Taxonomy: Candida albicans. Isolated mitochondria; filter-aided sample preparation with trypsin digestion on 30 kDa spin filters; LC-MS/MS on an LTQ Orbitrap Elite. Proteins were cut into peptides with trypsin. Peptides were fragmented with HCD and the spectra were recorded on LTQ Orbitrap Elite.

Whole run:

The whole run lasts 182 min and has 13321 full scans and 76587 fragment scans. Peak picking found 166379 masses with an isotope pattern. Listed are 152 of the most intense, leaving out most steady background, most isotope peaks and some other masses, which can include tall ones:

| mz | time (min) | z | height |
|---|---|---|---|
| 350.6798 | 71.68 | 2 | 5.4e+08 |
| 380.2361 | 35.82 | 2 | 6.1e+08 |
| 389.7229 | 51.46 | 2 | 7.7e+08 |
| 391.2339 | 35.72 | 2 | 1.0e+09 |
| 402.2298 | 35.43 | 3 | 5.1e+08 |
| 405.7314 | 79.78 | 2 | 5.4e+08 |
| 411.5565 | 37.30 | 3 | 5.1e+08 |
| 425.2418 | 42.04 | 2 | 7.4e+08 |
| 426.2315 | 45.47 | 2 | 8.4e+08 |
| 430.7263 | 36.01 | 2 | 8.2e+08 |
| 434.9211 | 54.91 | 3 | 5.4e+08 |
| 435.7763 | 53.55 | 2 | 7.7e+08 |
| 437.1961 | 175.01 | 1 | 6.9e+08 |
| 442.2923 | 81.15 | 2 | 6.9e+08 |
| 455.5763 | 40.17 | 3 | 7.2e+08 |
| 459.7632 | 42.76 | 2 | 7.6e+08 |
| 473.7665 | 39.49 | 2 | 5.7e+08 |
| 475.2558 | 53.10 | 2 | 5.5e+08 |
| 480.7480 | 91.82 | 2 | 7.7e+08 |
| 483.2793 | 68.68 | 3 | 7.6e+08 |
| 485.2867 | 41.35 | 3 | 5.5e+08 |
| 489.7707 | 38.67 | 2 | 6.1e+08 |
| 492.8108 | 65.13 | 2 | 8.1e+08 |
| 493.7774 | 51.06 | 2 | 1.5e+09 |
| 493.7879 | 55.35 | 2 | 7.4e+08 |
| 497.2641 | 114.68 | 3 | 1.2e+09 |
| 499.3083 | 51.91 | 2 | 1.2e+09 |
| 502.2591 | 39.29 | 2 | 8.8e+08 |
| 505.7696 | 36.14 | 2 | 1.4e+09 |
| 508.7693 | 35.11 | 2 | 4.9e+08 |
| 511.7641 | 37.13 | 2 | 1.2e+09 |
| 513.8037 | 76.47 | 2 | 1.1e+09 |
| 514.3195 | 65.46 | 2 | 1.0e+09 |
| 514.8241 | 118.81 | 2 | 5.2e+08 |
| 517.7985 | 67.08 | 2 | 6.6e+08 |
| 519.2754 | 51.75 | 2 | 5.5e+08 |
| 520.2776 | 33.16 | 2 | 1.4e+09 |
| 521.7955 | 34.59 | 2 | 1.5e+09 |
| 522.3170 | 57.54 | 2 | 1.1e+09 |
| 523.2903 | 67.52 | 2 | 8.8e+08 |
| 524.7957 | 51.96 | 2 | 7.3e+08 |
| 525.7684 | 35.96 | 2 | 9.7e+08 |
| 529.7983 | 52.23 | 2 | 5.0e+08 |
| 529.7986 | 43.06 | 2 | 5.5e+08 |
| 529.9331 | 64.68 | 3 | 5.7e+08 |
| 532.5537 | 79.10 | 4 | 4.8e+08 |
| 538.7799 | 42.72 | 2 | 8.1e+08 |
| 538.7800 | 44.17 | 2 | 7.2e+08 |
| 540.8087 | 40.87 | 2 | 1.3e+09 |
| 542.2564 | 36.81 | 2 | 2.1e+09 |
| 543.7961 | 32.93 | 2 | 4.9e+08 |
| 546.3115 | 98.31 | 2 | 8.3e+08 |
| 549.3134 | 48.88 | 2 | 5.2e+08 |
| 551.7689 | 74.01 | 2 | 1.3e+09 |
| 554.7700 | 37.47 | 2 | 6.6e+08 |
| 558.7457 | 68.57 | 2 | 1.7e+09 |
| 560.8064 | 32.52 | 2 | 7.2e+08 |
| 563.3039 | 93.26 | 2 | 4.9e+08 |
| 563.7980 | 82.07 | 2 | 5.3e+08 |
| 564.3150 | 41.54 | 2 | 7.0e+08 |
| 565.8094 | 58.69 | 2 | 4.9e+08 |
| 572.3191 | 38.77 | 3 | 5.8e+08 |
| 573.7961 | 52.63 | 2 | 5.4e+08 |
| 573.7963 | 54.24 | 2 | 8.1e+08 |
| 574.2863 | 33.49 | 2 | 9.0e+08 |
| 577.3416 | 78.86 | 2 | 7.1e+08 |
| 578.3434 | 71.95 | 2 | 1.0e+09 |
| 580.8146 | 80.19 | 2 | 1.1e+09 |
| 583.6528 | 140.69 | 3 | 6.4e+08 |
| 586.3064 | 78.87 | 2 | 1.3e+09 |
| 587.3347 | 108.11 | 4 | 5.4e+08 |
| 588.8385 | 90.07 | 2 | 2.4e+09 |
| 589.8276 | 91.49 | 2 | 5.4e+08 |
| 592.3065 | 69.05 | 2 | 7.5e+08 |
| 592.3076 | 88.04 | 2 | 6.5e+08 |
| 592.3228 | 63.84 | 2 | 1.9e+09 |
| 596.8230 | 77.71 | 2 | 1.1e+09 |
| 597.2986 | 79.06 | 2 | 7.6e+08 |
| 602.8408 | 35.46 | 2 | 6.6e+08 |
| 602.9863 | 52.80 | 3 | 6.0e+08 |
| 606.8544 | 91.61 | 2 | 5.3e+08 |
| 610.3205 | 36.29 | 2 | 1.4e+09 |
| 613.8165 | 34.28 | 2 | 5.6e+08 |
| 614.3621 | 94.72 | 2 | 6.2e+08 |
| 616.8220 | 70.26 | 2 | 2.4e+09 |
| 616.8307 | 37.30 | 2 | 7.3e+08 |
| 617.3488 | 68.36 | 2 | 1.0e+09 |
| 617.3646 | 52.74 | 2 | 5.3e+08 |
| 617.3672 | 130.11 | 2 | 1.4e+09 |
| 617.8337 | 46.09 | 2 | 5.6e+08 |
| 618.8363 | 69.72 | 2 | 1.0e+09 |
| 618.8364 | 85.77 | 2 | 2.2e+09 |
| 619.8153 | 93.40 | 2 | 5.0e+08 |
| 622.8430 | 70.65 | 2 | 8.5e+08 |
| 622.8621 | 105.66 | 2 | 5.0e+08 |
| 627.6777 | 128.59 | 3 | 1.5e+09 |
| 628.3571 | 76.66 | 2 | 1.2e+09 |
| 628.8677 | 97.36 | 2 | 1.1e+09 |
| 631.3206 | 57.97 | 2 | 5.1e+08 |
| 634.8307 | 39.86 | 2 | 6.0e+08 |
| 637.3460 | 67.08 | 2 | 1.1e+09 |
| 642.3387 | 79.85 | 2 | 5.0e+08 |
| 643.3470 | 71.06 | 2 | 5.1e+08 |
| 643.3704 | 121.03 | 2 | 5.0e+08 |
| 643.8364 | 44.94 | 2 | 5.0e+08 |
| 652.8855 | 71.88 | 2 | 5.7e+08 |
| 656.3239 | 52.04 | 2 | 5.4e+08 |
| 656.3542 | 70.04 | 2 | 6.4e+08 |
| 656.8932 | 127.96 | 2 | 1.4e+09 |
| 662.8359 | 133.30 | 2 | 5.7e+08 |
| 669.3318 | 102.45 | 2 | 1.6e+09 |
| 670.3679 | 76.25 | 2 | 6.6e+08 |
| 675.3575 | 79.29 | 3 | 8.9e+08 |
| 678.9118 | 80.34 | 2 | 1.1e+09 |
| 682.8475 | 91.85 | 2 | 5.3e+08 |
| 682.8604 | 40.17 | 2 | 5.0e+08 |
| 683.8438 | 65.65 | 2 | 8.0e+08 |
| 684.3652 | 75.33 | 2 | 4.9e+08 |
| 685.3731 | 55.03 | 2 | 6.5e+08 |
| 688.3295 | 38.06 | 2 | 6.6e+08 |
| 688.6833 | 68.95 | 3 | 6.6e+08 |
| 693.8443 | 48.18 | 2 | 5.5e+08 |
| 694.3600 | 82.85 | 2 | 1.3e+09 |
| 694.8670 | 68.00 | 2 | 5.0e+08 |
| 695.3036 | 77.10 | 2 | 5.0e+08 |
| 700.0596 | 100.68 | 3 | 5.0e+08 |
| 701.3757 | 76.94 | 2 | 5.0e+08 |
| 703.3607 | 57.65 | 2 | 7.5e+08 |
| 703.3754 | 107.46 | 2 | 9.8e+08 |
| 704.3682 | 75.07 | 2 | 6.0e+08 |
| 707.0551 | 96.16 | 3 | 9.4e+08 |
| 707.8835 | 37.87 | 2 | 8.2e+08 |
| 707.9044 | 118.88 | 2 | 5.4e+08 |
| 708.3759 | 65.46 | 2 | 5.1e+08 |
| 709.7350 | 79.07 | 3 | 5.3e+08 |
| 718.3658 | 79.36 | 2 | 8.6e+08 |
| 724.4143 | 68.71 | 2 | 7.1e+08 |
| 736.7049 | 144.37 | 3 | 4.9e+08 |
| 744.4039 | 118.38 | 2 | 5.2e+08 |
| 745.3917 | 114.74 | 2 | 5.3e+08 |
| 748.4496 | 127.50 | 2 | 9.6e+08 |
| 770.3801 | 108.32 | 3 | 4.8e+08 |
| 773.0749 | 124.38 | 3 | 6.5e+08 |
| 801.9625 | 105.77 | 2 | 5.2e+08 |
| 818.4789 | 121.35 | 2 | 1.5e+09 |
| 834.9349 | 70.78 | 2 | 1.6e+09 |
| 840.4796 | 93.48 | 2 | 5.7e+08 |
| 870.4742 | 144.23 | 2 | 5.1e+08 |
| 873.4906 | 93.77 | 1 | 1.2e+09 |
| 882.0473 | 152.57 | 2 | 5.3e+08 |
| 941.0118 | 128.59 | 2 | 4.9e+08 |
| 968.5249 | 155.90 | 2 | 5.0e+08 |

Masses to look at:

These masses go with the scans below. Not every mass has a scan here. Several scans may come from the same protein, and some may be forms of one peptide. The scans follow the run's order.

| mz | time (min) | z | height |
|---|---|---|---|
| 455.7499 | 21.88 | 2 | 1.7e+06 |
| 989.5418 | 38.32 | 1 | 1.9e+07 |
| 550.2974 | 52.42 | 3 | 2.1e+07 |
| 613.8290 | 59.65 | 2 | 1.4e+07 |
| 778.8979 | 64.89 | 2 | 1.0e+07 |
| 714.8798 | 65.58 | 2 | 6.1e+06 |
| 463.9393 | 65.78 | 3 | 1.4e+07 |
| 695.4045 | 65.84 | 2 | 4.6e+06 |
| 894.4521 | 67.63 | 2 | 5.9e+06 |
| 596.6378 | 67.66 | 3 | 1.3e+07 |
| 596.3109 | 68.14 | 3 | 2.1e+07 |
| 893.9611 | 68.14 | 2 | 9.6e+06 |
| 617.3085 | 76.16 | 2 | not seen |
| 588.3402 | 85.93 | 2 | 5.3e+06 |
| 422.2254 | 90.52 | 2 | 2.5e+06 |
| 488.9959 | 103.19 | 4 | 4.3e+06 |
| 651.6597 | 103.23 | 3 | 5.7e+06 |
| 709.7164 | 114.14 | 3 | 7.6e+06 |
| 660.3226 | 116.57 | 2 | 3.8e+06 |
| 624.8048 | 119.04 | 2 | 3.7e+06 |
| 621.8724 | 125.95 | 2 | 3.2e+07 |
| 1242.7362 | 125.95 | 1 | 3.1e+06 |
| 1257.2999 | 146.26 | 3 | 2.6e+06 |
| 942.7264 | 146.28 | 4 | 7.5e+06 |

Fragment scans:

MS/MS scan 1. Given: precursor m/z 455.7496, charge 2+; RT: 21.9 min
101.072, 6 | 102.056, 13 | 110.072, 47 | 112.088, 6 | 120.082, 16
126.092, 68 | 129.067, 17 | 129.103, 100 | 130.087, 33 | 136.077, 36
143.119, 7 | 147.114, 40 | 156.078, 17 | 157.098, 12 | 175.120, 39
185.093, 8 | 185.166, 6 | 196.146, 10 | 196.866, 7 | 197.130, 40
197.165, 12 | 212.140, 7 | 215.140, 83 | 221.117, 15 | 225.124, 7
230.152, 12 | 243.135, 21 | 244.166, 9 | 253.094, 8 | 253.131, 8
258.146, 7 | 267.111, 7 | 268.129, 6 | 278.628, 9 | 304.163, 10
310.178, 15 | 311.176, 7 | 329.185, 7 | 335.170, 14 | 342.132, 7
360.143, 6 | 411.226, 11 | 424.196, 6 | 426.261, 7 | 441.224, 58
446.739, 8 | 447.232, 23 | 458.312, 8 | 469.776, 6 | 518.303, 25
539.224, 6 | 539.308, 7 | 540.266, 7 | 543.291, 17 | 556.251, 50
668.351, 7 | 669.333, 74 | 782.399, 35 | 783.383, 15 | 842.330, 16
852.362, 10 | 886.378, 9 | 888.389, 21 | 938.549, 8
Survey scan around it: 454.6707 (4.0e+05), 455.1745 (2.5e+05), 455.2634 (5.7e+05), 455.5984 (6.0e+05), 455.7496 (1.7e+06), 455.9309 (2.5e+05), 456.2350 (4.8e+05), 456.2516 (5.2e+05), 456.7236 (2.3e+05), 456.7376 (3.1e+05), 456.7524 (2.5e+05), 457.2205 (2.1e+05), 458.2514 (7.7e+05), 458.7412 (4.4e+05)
Suggested sequence: KLEETYK
Probability: 99%
Source protein: Glucose-6-phosphate isomerase (PGI1, P83780)
Fragment ions:
147.114: y1
310.178: y2
411.226: y3
540.266: y4
782.399: y6
129.103: y1-H2O
130.087: y1-NH3
102.056: imm(E)
136.077: imm(Y)

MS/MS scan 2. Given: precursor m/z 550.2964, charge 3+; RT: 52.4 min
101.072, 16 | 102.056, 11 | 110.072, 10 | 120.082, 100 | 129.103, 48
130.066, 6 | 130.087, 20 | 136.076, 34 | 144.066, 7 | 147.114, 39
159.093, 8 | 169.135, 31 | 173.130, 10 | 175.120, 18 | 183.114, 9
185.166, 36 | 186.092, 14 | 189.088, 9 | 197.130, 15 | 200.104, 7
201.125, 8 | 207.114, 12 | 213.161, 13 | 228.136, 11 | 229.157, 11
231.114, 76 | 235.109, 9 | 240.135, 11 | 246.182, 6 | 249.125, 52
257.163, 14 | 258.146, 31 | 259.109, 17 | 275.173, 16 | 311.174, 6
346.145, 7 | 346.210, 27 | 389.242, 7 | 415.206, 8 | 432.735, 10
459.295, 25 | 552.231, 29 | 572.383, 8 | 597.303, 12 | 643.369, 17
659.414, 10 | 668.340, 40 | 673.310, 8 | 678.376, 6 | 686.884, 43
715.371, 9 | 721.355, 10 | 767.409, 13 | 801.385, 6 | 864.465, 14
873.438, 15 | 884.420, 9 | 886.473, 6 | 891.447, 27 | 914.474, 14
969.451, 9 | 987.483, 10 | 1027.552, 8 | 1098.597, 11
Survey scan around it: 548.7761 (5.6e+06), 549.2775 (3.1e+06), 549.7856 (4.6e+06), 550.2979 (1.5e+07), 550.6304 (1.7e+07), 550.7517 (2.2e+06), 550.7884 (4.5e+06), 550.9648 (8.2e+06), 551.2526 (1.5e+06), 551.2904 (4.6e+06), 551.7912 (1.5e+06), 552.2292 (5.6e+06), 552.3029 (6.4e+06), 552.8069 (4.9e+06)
Suggested sequence: EFSGNRPTTSILAQK
Probability: 99%
Source protein: Glucose-6-phosphate isomerase (PGI1, P83780)
Fragment ions:
147.114: y1
275.173: y2
346.210: y3
459.295: y4
572.383: y5
659.414: y6
643.369: y12^2
686.884: y13^2
129.103: y1-H2O
130.087: y1-NH3
257.163: y2-H2O
258.146: y2-NH3
678.376: y13-NH3^2
259.109: b2-H2O
346.145: b3-H2O
673.310: b6-H2O
102.056: a1
249.125: a2
415.206: int SGNR
101.072: imm(Q)
120.082: imm(F)
Probable co-eluting peptide: INSAYYLEK, 2+, precursor 550.79. Ions: b2 228.136, y3 389.242, y5 715.371, y7 873.438, y8 987.483

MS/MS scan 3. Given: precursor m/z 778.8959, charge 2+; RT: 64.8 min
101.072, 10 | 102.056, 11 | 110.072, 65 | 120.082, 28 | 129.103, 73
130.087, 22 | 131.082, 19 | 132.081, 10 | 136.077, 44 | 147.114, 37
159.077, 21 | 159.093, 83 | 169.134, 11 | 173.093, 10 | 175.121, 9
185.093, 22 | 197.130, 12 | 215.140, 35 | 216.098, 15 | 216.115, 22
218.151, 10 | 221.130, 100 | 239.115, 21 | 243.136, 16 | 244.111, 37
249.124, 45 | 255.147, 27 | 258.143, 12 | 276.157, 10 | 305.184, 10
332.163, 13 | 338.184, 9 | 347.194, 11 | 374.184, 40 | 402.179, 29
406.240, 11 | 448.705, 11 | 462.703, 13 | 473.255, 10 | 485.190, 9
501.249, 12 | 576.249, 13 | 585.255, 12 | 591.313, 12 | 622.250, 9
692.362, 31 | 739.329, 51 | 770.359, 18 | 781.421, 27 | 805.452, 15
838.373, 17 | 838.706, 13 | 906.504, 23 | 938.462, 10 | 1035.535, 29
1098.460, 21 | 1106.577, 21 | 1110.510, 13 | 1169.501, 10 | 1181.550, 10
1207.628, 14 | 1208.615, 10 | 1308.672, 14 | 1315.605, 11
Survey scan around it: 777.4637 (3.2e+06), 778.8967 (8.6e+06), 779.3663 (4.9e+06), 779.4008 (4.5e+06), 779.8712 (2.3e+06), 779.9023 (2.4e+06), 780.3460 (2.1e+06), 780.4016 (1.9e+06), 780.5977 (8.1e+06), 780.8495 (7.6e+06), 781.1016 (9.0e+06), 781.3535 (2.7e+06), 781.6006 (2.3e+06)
Suggested sequence: TFTTAETITNATSAK
Probability: 99%
Source protein: Glucose-6-phosphate isomerase (PGI1, P83780)
Fragment ions:
147.114: y1
218.151: y2
305.184: y3
591.313: y6
692.362: y7
805.452: y8
906.504: y9
1035.535: y10
1106.577: y11
1207.628: y12
1308.672: y13
249.124: b2
129.103: y1-H2O
130.087: y1-NH3
332.163: b3-H2O
221.130: a2
102.056: imm(E)
120.082: imm(F)

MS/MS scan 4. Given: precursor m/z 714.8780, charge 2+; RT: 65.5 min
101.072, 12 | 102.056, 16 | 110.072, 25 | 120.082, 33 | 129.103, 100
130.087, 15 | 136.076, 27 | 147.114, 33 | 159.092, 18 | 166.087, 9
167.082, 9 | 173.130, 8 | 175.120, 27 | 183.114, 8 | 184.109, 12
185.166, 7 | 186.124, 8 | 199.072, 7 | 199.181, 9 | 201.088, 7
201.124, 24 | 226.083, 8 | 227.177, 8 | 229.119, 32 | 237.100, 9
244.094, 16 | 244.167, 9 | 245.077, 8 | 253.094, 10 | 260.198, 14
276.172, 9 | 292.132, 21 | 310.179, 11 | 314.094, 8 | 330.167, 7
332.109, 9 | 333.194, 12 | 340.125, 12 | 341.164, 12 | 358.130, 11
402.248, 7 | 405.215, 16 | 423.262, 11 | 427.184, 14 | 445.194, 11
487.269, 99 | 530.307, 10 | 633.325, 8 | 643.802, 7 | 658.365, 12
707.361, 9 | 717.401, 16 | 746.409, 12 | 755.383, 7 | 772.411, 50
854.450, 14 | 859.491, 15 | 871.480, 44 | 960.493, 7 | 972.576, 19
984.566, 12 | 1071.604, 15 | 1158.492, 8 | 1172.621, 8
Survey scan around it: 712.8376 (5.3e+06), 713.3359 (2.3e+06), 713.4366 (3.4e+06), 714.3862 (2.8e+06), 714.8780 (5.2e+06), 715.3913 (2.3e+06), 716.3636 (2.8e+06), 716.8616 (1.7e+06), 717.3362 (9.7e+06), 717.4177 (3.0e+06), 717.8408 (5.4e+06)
Suggested sequence: LDESLVNQQNLR
Probability: 99%
Source protein: Bem2p (BEM2, Q5AGW7)
Fragment ions:
175.120: y1
402.248: y3
530.307: y4
658.365: y5
772.411: y6
871.480: y7
984.566: y8
1071.604: y9
229.119: b2
445.194: b4
755.383: y6-NH3
854.450: y7-NH3
427.184: b4-H2O
201.124: a2
330.167: a3
332.109: int DES
101.072: imm(Q)
102.056: imm(E)

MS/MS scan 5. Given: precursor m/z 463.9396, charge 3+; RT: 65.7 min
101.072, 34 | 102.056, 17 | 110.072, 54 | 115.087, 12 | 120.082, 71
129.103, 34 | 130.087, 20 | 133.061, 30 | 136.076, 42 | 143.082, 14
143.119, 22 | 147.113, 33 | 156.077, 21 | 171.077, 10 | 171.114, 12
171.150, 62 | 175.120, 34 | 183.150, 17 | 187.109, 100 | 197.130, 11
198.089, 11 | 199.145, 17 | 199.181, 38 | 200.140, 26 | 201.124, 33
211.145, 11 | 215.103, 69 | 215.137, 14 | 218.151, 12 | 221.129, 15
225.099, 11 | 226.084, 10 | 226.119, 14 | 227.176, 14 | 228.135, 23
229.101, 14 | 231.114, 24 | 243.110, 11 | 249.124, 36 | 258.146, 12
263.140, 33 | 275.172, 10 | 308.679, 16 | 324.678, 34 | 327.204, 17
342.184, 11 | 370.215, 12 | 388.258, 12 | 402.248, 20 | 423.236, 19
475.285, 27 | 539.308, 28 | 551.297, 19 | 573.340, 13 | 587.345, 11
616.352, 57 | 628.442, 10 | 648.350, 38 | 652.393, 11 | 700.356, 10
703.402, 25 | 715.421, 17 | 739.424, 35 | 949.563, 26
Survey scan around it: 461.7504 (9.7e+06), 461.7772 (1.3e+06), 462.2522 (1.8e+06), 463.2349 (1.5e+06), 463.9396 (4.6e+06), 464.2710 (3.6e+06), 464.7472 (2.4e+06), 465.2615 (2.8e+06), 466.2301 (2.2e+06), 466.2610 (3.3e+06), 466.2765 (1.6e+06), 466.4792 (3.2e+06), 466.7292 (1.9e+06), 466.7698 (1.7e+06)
Suggested sequence: VVQNPLSLHAVGR
Probability: 99%
Source protein: Chromatin structure-remodeling complex subunit RSC1 (RSC2, A0A1D8PCV8)
Fragment ions:
175.120: y1
402.248: y4
539.308: y5
652.393: y6
739.424: y7
370.215: y7^2
949.563: y9
475.285: y9^2
199.145: b2
327.204: b3
423.236: b4-H2O
171.150: a2
228.135: int AVG
101.072: imm(Q)
110.072: imm(H)

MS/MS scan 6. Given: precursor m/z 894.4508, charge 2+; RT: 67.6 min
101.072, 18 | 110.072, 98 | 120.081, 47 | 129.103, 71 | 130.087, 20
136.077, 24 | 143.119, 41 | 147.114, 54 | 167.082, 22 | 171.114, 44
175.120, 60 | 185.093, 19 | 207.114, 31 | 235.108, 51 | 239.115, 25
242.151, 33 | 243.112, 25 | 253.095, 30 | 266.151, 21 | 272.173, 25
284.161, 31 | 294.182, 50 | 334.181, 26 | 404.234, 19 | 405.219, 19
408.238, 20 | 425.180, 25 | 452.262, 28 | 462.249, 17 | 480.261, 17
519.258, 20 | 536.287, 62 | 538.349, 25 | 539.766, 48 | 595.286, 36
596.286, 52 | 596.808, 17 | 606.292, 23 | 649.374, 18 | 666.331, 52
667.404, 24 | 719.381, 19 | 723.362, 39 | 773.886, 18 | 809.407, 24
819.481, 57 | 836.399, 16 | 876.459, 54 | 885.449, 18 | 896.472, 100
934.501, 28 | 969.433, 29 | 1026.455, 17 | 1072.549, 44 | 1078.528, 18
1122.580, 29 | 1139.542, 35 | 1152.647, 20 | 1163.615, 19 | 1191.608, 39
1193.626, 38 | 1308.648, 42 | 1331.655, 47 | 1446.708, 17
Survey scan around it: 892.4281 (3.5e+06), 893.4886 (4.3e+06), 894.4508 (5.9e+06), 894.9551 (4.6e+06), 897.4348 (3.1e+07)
Suggested sequence: AVATHDASTN(deam)GLINQFK
Probability: 99%
Source protein: Glucose-6-phosphate isomerase (PGI1, P83780)
Fragment ions:
147.114: y1
294.182: y2
536.287: y4
649.374: y5
819.481: y7
934.501: y8
1122.580: y10
1193.626: y11
1308.648: y12
723.362: y13^2
773.886: y14^2
809.407: y15^2
171.114: b2
242.151: b3
480.261: b5
595.286: b6
666.331: b7
969.433: b10
1026.455: b11
1139.542: b12
129.103: y1-H2O
130.087: y1-NH3
404.234: y3-H2O
405.219: y3-NH3
519.258: y4-NH3
462.249: b5-H2O
836.399: b9-H2O
143.119: a2
452.262: a5
885.449: prec-H2O^2
239.115: int TH
243.112: int NQ
253.095: int HD
425.180: int ATHD
101.072: imm(Q)
110.072: imm(H)
120.081: imm(F)

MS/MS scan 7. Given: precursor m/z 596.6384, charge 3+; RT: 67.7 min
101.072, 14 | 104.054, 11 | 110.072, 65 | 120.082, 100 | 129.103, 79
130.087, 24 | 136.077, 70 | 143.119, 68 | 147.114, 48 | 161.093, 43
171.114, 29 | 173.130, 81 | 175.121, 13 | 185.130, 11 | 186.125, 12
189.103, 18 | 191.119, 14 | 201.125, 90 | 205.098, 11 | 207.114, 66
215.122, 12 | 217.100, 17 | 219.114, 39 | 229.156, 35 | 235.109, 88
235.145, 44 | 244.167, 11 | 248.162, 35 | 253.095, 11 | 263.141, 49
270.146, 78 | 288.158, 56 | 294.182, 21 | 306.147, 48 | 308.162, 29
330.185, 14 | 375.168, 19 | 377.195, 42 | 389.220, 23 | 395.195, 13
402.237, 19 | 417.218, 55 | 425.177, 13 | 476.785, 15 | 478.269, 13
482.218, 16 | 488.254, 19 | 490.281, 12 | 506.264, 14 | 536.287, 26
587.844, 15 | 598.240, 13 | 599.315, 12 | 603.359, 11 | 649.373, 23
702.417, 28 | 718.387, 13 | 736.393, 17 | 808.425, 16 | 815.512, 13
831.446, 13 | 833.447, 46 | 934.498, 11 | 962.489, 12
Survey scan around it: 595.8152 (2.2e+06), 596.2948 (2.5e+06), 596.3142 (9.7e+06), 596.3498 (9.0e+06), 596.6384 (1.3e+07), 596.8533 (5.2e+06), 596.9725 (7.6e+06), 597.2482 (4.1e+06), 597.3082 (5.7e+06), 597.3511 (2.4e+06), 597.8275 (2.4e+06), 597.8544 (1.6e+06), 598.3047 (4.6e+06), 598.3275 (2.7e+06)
The same neutral mass as scan 6, in a different charge state and at about the same time. Shared peaks include that scan's b2, y1, y2, y4, y5 and y8.
Suggested sequence: AVATHDASTN(deam)GLINQFK
Probability: 75%
Source protein: Glucose-6-phosphate isomerase (PGI1, P83780), if the peptide is right
Fragment ions:
147.114: y1
294.182: y2
536.287: y4
649.373: y5
934.498: y8
171.114: b2
129.103: y1-H2O
130.087: y1-NH3
143.119: a2
425.177: int ATHD
101.072: imm(Q)
110.072: imm(H)
120.082: imm(F)

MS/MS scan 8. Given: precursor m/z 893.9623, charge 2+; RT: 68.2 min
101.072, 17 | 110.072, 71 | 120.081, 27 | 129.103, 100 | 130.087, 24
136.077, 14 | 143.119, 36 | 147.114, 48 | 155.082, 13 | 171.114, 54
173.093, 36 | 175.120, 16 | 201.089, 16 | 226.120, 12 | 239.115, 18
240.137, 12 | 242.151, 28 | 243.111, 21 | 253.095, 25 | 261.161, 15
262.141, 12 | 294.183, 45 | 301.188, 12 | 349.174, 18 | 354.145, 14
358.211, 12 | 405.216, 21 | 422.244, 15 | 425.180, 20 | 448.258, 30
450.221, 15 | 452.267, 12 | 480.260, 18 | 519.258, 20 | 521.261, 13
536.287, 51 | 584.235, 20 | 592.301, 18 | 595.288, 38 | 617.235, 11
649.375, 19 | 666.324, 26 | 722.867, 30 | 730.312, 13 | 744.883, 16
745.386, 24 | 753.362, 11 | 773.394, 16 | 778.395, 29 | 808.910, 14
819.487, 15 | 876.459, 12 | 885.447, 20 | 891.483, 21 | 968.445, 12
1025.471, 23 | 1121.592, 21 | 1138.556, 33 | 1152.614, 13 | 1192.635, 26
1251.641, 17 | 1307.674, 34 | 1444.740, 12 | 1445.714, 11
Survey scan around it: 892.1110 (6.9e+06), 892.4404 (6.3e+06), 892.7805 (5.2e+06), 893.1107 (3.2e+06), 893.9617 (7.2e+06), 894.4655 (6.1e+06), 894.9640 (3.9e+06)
Compared with scan 6, this peptide measures about 0.98 Da lighter. The peaks in common include scan 6's b5, b6, b7, y1, y2, y4, y5 and y7. Moved by the same mass: that scan's b10 to 968.445, b11 to 1025.471, b12 to 1138.556, y10 to 1121.592, y11 to 1192.635.
Suggested sequence: AVATHDASTNGLINQFK
Probability: 99%
Source protein: Glucose-6-phosphate isomerase (PGI1, P83780)
Fragment ions:
147.114: y1
294.183: y2
422.244: y3
536.287: y4
649.375: y5
819.487: y7
1121.592: y10
1192.635: y11
1307.674: y12
1444.740: y13
722.867: y13^2
773.394: y14^2
808.910: y15^2
171.114: b2
242.151: b3
480.260: b5
595.288: b6
666.324: b7
753.362: b8
968.445: b10
1025.471: b11
1138.556: b12
1251.641: b13
129.103: y1-H2O
130.087: y1-NH3
405.216: y3-NH3
519.258: y4-NH3
143.119: a2
452.267: a5
885.447: prec-NH3^2
155.082: int AT-H2O
173.093: int AT
239.115: int TH
243.111: int NQ
253.095: int HD
354.145: int THD
425.180: int ATHD
101.072: imm(Q)
110.072: imm(H)
120.081: imm(F)

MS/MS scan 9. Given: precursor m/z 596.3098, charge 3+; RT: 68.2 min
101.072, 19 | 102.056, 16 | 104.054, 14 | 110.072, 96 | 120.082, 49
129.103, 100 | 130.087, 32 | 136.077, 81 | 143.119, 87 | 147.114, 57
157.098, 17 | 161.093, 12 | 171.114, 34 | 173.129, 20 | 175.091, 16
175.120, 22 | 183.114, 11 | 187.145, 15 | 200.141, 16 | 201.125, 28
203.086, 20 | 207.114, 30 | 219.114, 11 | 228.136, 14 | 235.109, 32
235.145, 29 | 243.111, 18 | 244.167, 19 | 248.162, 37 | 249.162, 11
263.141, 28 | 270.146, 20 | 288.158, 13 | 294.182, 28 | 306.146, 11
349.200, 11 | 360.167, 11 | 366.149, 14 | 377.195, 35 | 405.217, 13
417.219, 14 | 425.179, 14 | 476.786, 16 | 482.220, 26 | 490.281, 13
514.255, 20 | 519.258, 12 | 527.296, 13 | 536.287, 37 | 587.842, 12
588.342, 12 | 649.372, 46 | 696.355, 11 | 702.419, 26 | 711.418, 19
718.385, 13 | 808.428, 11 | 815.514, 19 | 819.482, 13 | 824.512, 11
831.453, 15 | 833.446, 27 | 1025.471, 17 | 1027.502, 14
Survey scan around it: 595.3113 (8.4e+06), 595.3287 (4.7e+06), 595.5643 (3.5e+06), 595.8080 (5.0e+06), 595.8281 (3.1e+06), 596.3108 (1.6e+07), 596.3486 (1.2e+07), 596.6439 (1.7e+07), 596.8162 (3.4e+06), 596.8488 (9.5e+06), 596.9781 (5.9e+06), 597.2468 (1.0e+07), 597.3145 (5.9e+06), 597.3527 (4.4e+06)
Same neutral mass as scan 8, at another charge and at about the same time. Shared peaks include that scan's b2, b11, y1, y2, y4, y5 and y7.
Suggested sequence: AVATHDASTNGLINQFK
Probability: 90%
Source protein: Glucose-6-phosphate isomerase (PGI1, P83780)
Fragment ions:
147.114: y1
294.182: y2
536.287: y4
649.372: y5
819.482: y7
171.114: b2
1025.471: b11
129.103: y1-H2O
130.087: y1-NH3
405.217: y3-NH3
519.258: y4-NH3
143.119: a2
425.179: int ATHD
101.072: imm(Q)
110.072: imm(H)
120.082: imm(F)

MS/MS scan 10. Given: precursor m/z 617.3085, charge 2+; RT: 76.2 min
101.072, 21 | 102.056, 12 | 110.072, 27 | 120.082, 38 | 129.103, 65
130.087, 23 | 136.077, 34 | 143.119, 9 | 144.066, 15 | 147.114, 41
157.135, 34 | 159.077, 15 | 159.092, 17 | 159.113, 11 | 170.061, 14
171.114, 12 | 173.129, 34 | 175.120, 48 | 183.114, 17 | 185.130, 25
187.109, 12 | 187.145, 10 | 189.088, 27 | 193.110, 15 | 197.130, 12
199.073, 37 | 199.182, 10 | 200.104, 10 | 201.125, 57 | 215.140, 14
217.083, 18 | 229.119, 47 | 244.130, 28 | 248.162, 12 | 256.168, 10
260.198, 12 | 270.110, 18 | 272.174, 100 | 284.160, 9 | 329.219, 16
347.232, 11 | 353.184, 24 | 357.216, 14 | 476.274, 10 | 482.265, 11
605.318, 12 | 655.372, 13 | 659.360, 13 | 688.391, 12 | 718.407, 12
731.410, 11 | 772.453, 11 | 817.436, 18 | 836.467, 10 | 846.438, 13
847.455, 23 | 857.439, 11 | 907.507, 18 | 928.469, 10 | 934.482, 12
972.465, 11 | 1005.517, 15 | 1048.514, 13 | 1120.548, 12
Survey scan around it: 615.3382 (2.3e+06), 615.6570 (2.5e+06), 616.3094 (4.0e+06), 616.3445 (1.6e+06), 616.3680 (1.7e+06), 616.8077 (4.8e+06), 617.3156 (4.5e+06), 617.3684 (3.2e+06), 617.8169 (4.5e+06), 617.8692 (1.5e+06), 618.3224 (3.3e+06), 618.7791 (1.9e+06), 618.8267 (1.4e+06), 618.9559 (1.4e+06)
Suggested sequence: DTAQEVDDVLK via the M+1 peak
Probability: 99%
Source protein: Glucose-6-phosphate isomerase (PGI1, P83780)
Fragment ions:
147.114: y1
260.198: y2
688.391: y6
817.436: y7
217.083: b2
129.103: y1-H2O
130.087: y1-NH3
928.469: y8-NH3
199.073: b2-H2O
270.110: b3-H2O
189.088: a2
101.072: imm(Q)
102.056: imm(E)

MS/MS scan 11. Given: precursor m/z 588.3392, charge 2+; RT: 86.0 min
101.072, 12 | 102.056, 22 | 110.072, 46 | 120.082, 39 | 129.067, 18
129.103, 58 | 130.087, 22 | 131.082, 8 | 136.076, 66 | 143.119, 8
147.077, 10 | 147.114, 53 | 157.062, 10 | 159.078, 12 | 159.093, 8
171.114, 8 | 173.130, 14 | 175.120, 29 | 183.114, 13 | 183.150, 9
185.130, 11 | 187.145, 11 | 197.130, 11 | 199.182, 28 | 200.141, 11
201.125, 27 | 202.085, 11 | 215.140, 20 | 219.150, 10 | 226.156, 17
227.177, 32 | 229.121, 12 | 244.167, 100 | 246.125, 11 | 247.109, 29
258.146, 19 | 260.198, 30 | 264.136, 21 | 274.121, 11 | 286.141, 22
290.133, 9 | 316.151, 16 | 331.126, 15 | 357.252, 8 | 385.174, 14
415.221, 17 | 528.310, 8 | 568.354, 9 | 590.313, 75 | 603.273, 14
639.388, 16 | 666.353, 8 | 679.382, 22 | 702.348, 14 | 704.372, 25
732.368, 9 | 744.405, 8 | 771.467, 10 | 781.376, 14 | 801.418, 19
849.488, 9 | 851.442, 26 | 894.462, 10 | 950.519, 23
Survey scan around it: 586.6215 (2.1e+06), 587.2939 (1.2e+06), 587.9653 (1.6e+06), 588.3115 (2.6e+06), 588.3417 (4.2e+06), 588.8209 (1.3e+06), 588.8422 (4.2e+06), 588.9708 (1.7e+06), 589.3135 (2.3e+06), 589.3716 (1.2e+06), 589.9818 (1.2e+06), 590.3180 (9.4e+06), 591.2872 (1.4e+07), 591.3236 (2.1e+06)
Suggested sequence: QYITDVVIPK
Probability: 90%
Source protein: Chromatin structure-remodeling complex subunit RSC1 (RSC2, A0A1D8PCV8)
Fragment ions:
147.114: y1
244.167: y2
357.252: y3
771.467: y7
129.103: y1-H2O
130.087: y1-NH3
226.156: y2-H2O
274.121: b2-H2O
603.273: b5-H2O
702.348: b6-H2O
801.418: b7-H2O
101.072: a1
264.136: a2
316.151: int TDV
415.221: int TDVV
136.076: imm(Y)

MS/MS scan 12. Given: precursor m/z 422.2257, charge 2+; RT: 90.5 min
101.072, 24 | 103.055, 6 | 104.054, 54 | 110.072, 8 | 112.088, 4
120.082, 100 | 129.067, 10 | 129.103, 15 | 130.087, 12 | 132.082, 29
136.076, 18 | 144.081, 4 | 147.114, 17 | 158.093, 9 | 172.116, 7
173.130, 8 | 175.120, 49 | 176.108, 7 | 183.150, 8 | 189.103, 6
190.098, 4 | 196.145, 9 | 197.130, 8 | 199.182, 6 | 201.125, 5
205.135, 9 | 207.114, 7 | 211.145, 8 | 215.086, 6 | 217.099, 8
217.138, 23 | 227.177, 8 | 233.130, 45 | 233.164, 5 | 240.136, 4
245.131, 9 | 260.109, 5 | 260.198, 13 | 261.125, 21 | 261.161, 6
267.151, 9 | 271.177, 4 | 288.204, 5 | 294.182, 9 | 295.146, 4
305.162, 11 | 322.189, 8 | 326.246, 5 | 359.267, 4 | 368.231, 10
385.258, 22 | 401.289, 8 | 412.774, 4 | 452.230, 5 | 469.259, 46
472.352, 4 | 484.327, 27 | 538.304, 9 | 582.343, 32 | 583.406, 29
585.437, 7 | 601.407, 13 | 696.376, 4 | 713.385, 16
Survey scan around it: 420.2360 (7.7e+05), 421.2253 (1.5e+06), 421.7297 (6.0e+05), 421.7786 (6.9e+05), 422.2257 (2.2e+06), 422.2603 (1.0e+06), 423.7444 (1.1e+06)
Suggested sequence: FSAPFFK
Probability: 95%
Source protein: Bem2p (BEM2, Q5AGW7)
Fragment ions:
147.114: y1
294.182: y2
538.304: y4
696.376: y6
129.103: y1-H2O
130.087: y1-NH3
217.099: b2-H2O
207.114: a2
120.082: imm(F)

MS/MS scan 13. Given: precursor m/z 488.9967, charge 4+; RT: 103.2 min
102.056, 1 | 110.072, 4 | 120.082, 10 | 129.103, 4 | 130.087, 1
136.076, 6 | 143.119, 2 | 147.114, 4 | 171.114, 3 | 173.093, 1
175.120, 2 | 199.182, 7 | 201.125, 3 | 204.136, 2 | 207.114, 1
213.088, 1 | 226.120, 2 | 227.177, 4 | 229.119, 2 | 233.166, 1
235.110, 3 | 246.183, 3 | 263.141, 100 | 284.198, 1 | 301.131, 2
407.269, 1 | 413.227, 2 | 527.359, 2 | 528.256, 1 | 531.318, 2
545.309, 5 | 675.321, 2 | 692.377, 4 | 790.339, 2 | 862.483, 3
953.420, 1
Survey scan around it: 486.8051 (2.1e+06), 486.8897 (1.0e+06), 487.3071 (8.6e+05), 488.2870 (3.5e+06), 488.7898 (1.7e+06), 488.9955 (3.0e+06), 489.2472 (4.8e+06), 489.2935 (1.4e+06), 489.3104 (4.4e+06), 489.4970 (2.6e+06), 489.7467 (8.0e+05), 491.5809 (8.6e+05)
Suggested sequence: VEVPHPDLLYDFDTHR
Probability: 90%
Source protein: Bem2p (BEM2, Q5AGW7)
Fragment ions:
175.120: y1
413.227: y3
207.114: y3^2
528.256: y4
675.321: y5
790.339: y6
953.420: y7
229.119: b2
201.125: a2
102.056: imm(E)
110.072: imm(H)
120.082: imm(F)
136.076: imm(Y)

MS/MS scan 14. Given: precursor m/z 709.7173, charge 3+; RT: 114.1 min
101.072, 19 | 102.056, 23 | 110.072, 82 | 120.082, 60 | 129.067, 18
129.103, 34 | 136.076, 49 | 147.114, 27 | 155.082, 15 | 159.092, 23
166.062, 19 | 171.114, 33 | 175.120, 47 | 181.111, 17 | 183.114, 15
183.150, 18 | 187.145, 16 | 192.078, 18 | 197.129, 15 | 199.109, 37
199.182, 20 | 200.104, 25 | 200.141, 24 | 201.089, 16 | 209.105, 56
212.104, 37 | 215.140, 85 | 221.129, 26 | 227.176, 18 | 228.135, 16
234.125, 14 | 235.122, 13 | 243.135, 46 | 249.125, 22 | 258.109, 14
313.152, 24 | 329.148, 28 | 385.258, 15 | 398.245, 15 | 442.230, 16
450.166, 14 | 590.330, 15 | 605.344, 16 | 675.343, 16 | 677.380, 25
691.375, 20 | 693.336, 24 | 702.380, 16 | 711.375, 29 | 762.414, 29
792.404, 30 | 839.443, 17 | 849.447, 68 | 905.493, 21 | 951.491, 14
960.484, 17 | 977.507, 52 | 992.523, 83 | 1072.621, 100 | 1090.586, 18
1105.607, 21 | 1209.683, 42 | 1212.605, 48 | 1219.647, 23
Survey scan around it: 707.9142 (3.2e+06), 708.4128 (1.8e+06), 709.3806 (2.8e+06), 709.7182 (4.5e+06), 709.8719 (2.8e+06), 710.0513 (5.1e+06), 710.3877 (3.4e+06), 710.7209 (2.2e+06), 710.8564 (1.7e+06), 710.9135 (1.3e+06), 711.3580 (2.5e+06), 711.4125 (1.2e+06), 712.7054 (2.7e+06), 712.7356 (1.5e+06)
Suggested sequence: IEDNGYLIHPTFQTLPLR
Probability: 90%
Source protein: Chromatin structure-remodeling complex subunit RSC1 (RSC2, A0A1D8PCV8)
Fragment ions:
175.120: y1
385.258: y3
1072.621: y9
1209.683: y10
605.344: y10^2
243.135: b2
215.140: a2
450.166: int DNGY
101.072: imm(Q)
102.056: imm(E)
110.072: imm(H)
120.082: imm(F)
136.076: imm(Y)
Probable co-eluting peptide: AGAELQSATSAAVSR, 2+, precursor 709.87. Ions: b2 129.067, b3 200.104, b4 329.148, b5 442.230, y6 590.330, y7 691.375, y8 762.414, y9 849.447, y10 977.507, y11 1090.586

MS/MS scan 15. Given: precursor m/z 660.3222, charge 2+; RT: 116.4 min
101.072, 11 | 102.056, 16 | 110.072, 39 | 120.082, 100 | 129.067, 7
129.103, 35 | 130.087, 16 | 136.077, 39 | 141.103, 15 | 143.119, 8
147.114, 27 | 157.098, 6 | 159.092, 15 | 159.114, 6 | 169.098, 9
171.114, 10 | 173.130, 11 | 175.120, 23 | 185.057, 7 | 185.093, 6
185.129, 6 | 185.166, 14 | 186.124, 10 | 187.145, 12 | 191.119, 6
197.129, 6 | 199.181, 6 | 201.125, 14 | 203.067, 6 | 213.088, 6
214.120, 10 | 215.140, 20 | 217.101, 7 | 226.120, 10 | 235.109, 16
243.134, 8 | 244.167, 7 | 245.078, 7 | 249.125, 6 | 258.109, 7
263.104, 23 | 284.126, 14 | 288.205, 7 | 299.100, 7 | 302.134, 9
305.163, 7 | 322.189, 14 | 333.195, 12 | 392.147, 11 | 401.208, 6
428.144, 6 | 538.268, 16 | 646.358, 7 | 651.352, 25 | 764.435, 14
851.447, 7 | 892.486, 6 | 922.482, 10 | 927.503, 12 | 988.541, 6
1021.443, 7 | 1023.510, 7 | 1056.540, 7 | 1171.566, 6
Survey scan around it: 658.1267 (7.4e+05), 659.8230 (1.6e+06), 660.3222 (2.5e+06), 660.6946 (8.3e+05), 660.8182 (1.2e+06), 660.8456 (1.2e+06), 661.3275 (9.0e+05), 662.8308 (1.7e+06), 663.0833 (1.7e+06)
Suggested sequence: FDEYLISEFR via the M+1 peak
Probability: 99%
Source protein: Bem2p (BEM2, Q5AGW7)
Fragment ions:
175.120: y1
322.189: y2
538.268: y4
651.352: y5
764.435: y6
927.503: y7
1056.540: y8
1171.566: y9
263.104: b2
392.147: b3
305.163: y2-NH3
235.109: a2
102.056: imm(E)
120.082: imm(F)
136.077: imm(Y)

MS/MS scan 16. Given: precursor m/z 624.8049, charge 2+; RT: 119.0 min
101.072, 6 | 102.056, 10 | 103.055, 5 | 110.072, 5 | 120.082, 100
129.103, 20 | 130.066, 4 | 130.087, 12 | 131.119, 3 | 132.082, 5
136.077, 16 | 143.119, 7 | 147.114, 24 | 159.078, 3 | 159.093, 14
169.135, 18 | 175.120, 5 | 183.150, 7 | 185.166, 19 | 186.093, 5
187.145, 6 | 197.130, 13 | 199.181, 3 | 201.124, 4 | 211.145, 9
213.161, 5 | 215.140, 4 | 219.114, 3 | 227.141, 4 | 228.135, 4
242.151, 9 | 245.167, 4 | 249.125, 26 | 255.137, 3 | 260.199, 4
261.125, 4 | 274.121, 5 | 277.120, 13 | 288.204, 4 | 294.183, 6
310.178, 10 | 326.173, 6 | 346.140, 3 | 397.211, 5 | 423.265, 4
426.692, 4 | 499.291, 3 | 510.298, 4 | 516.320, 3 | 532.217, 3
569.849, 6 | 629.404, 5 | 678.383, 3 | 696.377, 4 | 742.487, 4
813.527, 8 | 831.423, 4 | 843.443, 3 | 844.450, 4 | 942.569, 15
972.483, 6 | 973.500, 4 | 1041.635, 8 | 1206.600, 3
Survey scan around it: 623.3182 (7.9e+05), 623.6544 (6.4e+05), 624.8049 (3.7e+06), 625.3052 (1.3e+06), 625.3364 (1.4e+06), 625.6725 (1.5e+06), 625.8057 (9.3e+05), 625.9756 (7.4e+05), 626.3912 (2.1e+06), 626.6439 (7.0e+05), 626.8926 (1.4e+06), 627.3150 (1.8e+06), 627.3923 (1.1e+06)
Suggested sequence: FEEFSWIYK
Probability: 98%
Source protein: Glucose-6-phosphate isomerase (PGI1, P83780)
Fragment ions:
147.114: y1
310.178: y2
423.265: y3
696.377: y5
843.443: y6
972.483: y7
277.120: b2
129.103: y1-H2O
130.087: y1-NH3
249.125: a2
274.121: int SW
102.056: imm(E)
120.082: imm(F)
136.077: imm(Y)
159.093: imm(W)

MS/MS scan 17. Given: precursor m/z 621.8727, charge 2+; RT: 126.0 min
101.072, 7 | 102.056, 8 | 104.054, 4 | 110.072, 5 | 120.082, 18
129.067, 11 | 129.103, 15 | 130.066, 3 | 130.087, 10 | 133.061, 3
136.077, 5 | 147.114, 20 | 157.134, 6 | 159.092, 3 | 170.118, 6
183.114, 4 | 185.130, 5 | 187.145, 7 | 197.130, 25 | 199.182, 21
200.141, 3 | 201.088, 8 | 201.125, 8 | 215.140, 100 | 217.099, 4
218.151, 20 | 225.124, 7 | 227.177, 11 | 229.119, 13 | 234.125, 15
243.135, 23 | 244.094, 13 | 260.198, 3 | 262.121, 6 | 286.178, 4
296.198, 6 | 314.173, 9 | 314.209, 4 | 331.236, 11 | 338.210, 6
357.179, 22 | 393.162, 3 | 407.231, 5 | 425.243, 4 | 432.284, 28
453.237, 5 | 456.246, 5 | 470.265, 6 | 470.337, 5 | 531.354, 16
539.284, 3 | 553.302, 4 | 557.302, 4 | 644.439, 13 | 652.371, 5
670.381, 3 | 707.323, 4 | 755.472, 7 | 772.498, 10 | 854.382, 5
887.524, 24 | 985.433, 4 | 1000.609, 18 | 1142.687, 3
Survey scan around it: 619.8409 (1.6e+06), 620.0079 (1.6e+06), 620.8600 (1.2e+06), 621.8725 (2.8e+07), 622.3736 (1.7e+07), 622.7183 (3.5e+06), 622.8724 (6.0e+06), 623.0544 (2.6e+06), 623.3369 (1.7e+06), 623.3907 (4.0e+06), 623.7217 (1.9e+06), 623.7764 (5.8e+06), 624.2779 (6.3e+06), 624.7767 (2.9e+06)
Suggested sequence: EILDQLVTLAK
Probability: 99%
Source protein: Glucose-6-phosphate isomerase (PGI1, P83780)
Fragment ions:
147.114: y1
218.151: y2
331.236: y3
432.284: y4
531.354: y5
644.439: y6
772.498: y7
887.524: y8
1000.609: y9
243.135: b2
129.103: y1-H2O
130.087: y1-NH3
200.141: y2-H2O
201.125: y2-NH3
314.209: y3-NH3
755.472: y7-NH3
225.124: b2-H2O
338.210: b3-H2O
453.237: b4-H2O
102.056: a1
215.140: a2
157.134: int LA-CO
185.130: int LA
199.182: int IL-CO
227.177: int IL
229.119: int LD
244.094: int DQ
286.178: int TLA
357.179: int LDQ
456.246: int DQLV
470.265: int ILDQ
101.072: imm(Q)

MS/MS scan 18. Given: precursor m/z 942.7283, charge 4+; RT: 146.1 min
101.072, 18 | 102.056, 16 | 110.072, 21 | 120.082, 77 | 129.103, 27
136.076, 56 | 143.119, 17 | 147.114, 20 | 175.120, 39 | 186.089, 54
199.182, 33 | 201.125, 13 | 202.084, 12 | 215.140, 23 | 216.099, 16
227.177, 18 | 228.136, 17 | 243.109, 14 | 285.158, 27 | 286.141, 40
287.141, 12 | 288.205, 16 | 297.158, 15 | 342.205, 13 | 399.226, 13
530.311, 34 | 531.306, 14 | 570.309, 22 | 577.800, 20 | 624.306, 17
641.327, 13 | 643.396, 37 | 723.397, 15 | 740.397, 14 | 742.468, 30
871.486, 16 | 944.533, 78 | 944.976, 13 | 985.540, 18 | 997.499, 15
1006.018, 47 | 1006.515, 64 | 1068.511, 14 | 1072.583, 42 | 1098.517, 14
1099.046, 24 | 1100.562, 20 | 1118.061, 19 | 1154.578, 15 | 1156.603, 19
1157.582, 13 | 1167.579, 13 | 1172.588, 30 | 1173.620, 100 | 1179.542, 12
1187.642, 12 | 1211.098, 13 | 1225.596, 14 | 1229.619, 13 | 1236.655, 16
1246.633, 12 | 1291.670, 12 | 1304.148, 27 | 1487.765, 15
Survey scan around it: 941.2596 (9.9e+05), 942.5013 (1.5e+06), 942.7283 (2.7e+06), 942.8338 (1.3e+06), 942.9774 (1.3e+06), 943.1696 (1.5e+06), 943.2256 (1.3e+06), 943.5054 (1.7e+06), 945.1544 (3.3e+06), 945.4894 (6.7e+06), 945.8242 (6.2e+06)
Suggested sequence: ANVFTNYQTGTILFGEPATNAQHSFFQLVHQGTK via the M+1 peak
Probability: 60%
Source protein: Glucose-6-phosphate isomerase (PGI1, P83780), if the peptide is right
Fragment ions:
147.114: y1
570.309: y5
1006.018: y18^2
1099.046: y20^2
1172.588: y21^2
186.089: b2
285.158: b3
129.103: y1-H2O
1187.642: y10-NH3
997.499: y18-NH3^2
101.072: imm(Q)
102.056: imm(E)
110.072: imm(H)
120.082: imm(F)
136.076: imm(Y)
1006.515: y18^2+i

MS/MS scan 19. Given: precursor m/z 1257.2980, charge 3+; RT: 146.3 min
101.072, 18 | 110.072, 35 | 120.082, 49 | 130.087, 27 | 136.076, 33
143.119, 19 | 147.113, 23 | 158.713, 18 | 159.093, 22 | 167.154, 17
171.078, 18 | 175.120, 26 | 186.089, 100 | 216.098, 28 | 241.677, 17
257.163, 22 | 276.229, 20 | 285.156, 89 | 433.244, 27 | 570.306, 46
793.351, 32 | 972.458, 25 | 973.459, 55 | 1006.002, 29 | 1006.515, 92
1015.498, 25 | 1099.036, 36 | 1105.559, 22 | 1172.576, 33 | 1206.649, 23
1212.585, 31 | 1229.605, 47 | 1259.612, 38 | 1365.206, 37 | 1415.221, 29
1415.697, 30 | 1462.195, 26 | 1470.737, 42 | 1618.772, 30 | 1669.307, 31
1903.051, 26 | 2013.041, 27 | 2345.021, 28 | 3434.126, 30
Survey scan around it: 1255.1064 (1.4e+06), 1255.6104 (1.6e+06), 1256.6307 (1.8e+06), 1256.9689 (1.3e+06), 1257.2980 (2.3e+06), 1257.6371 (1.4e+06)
Suggested sequence: ANVFTNYQTGTILFGEPATNAQHSFFQLVHQGTK via the M+3 peak
Probability: 50%
Alternatives: ANVFTN(deam)YQTGTILFGEPATNAQHSFFQLVHQGTK via the M+2 peak (15%); ANVFTNYQTGTILFGEPATN(deam)AQHSFFQLVHQGTK via the M+2 peak (10%); ANVFTNYQ(deam)TGTILFGEPATNAQHSFFQLVHQGTK via the M+2 peak (5%)
Source protein: Glucose-6-phosphate isomerase (PGI1, P83780)
Fragment ions, taking the likeliest candidate:
147.113: y1
433.244: y4
570.306: y5
1006.002: y18^2
1099.036: y20^2
1172.576: y21^2
1415.221: y26^2
186.089: b2
285.156: b3
130.087: y1-NH3
1470.737: y27-NH3^2
793.351: b7-NH3
1229.605: b23-H2O^2
257.163: a3
216.098: int TN
101.072: imm(Q)
110.072: imm(H)
120.082: imm(F)
136.076: imm(Y)

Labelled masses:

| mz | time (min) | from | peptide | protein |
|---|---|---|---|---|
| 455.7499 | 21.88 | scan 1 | KLEETYK | PGI1 |
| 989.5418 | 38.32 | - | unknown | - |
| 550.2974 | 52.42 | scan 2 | EFSGNRPTTSILAQK | PGI1 |
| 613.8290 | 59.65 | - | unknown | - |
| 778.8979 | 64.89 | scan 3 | TFTTAETITNATSAK | PGI1 |
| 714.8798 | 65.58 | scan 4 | LDESLVNQQNLR | BEM2 |
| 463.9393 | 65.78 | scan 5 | VVQNPLSLHAVGR | RSC2 |
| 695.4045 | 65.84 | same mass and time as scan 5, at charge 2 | VVQNPLSLHAVGR | RSC2 |
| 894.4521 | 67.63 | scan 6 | AVATHDASTN(deam)GLINQFK | PGI1 |
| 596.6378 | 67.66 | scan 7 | AVATHDASTN(deam)GLINQFK (uncertain) | PGI1, if the peptide is right |
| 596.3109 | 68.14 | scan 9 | AVATHDASTNGLINQFK | PGI1 |
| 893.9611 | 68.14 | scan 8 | AVATHDASTNGLINQFK | PGI1 |
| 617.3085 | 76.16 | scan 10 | DTAQEVDDVLK via the M+1 peak | PGI1 |
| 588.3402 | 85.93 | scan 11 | QYITDVVIPK | RSC2 |
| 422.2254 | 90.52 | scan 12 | FSAPFFK | BEM2 |
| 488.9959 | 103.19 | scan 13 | VEVPHPDLLYDFDTHR | BEM2 |
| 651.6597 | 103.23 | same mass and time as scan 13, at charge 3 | VEVPHPDLLYDFDTHR | BEM2 |
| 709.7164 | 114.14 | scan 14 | IEDNGYLIHPTFQTLPLR | RSC2 |
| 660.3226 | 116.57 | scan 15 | FDEYLISEFR via the M+1 peak | BEM2 |
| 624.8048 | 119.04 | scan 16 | FEEFSWIYK | PGI1 |
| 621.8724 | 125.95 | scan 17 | EILDQLVTLAK | PGI1 |
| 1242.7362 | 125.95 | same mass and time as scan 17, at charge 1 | EILDQLVTLAK | PGI1 |
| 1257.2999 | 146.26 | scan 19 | ANVFTNYQTGTILFGEPATNAQHSFFQLVHQGTK via the M+3 peak (uncertain) | PGI1 |
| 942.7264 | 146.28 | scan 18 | ANVFTNYQTGTILFGEPATNAQHSFFQLVHQGTK via the M+1 peak (uncertain) | PGI1, if the peptide is right |

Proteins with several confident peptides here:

- Scans 1, 2, 3, 6, 8, 9, 10, 16, 17 and 19: 8 peptides of Glucose-6-phosphate isomerase (PGI1, P83780). These scans cover residues 15-21, 40-48, 67-77, 121-131, 216-230, 371-404, 463-477 and 530-546 of its 550 residues. Scans 7 and 18 may belong here too.
- Scans 4, 12, 13 and 15: 4 peptides of Bem2p (BEM2, Q5AGW7). These scans cover residues 381-403, 1295-1304 and 1597-1608 of its 2252 residues.
- Scans 5, 11 and 14: 3 peptides of Chromatin structure-remodeling complex subunit RSC1 (RSC2, A0A1D8PCV8). These scans cover residues 23-40, 48-60 and 103-112 of its 795 residues.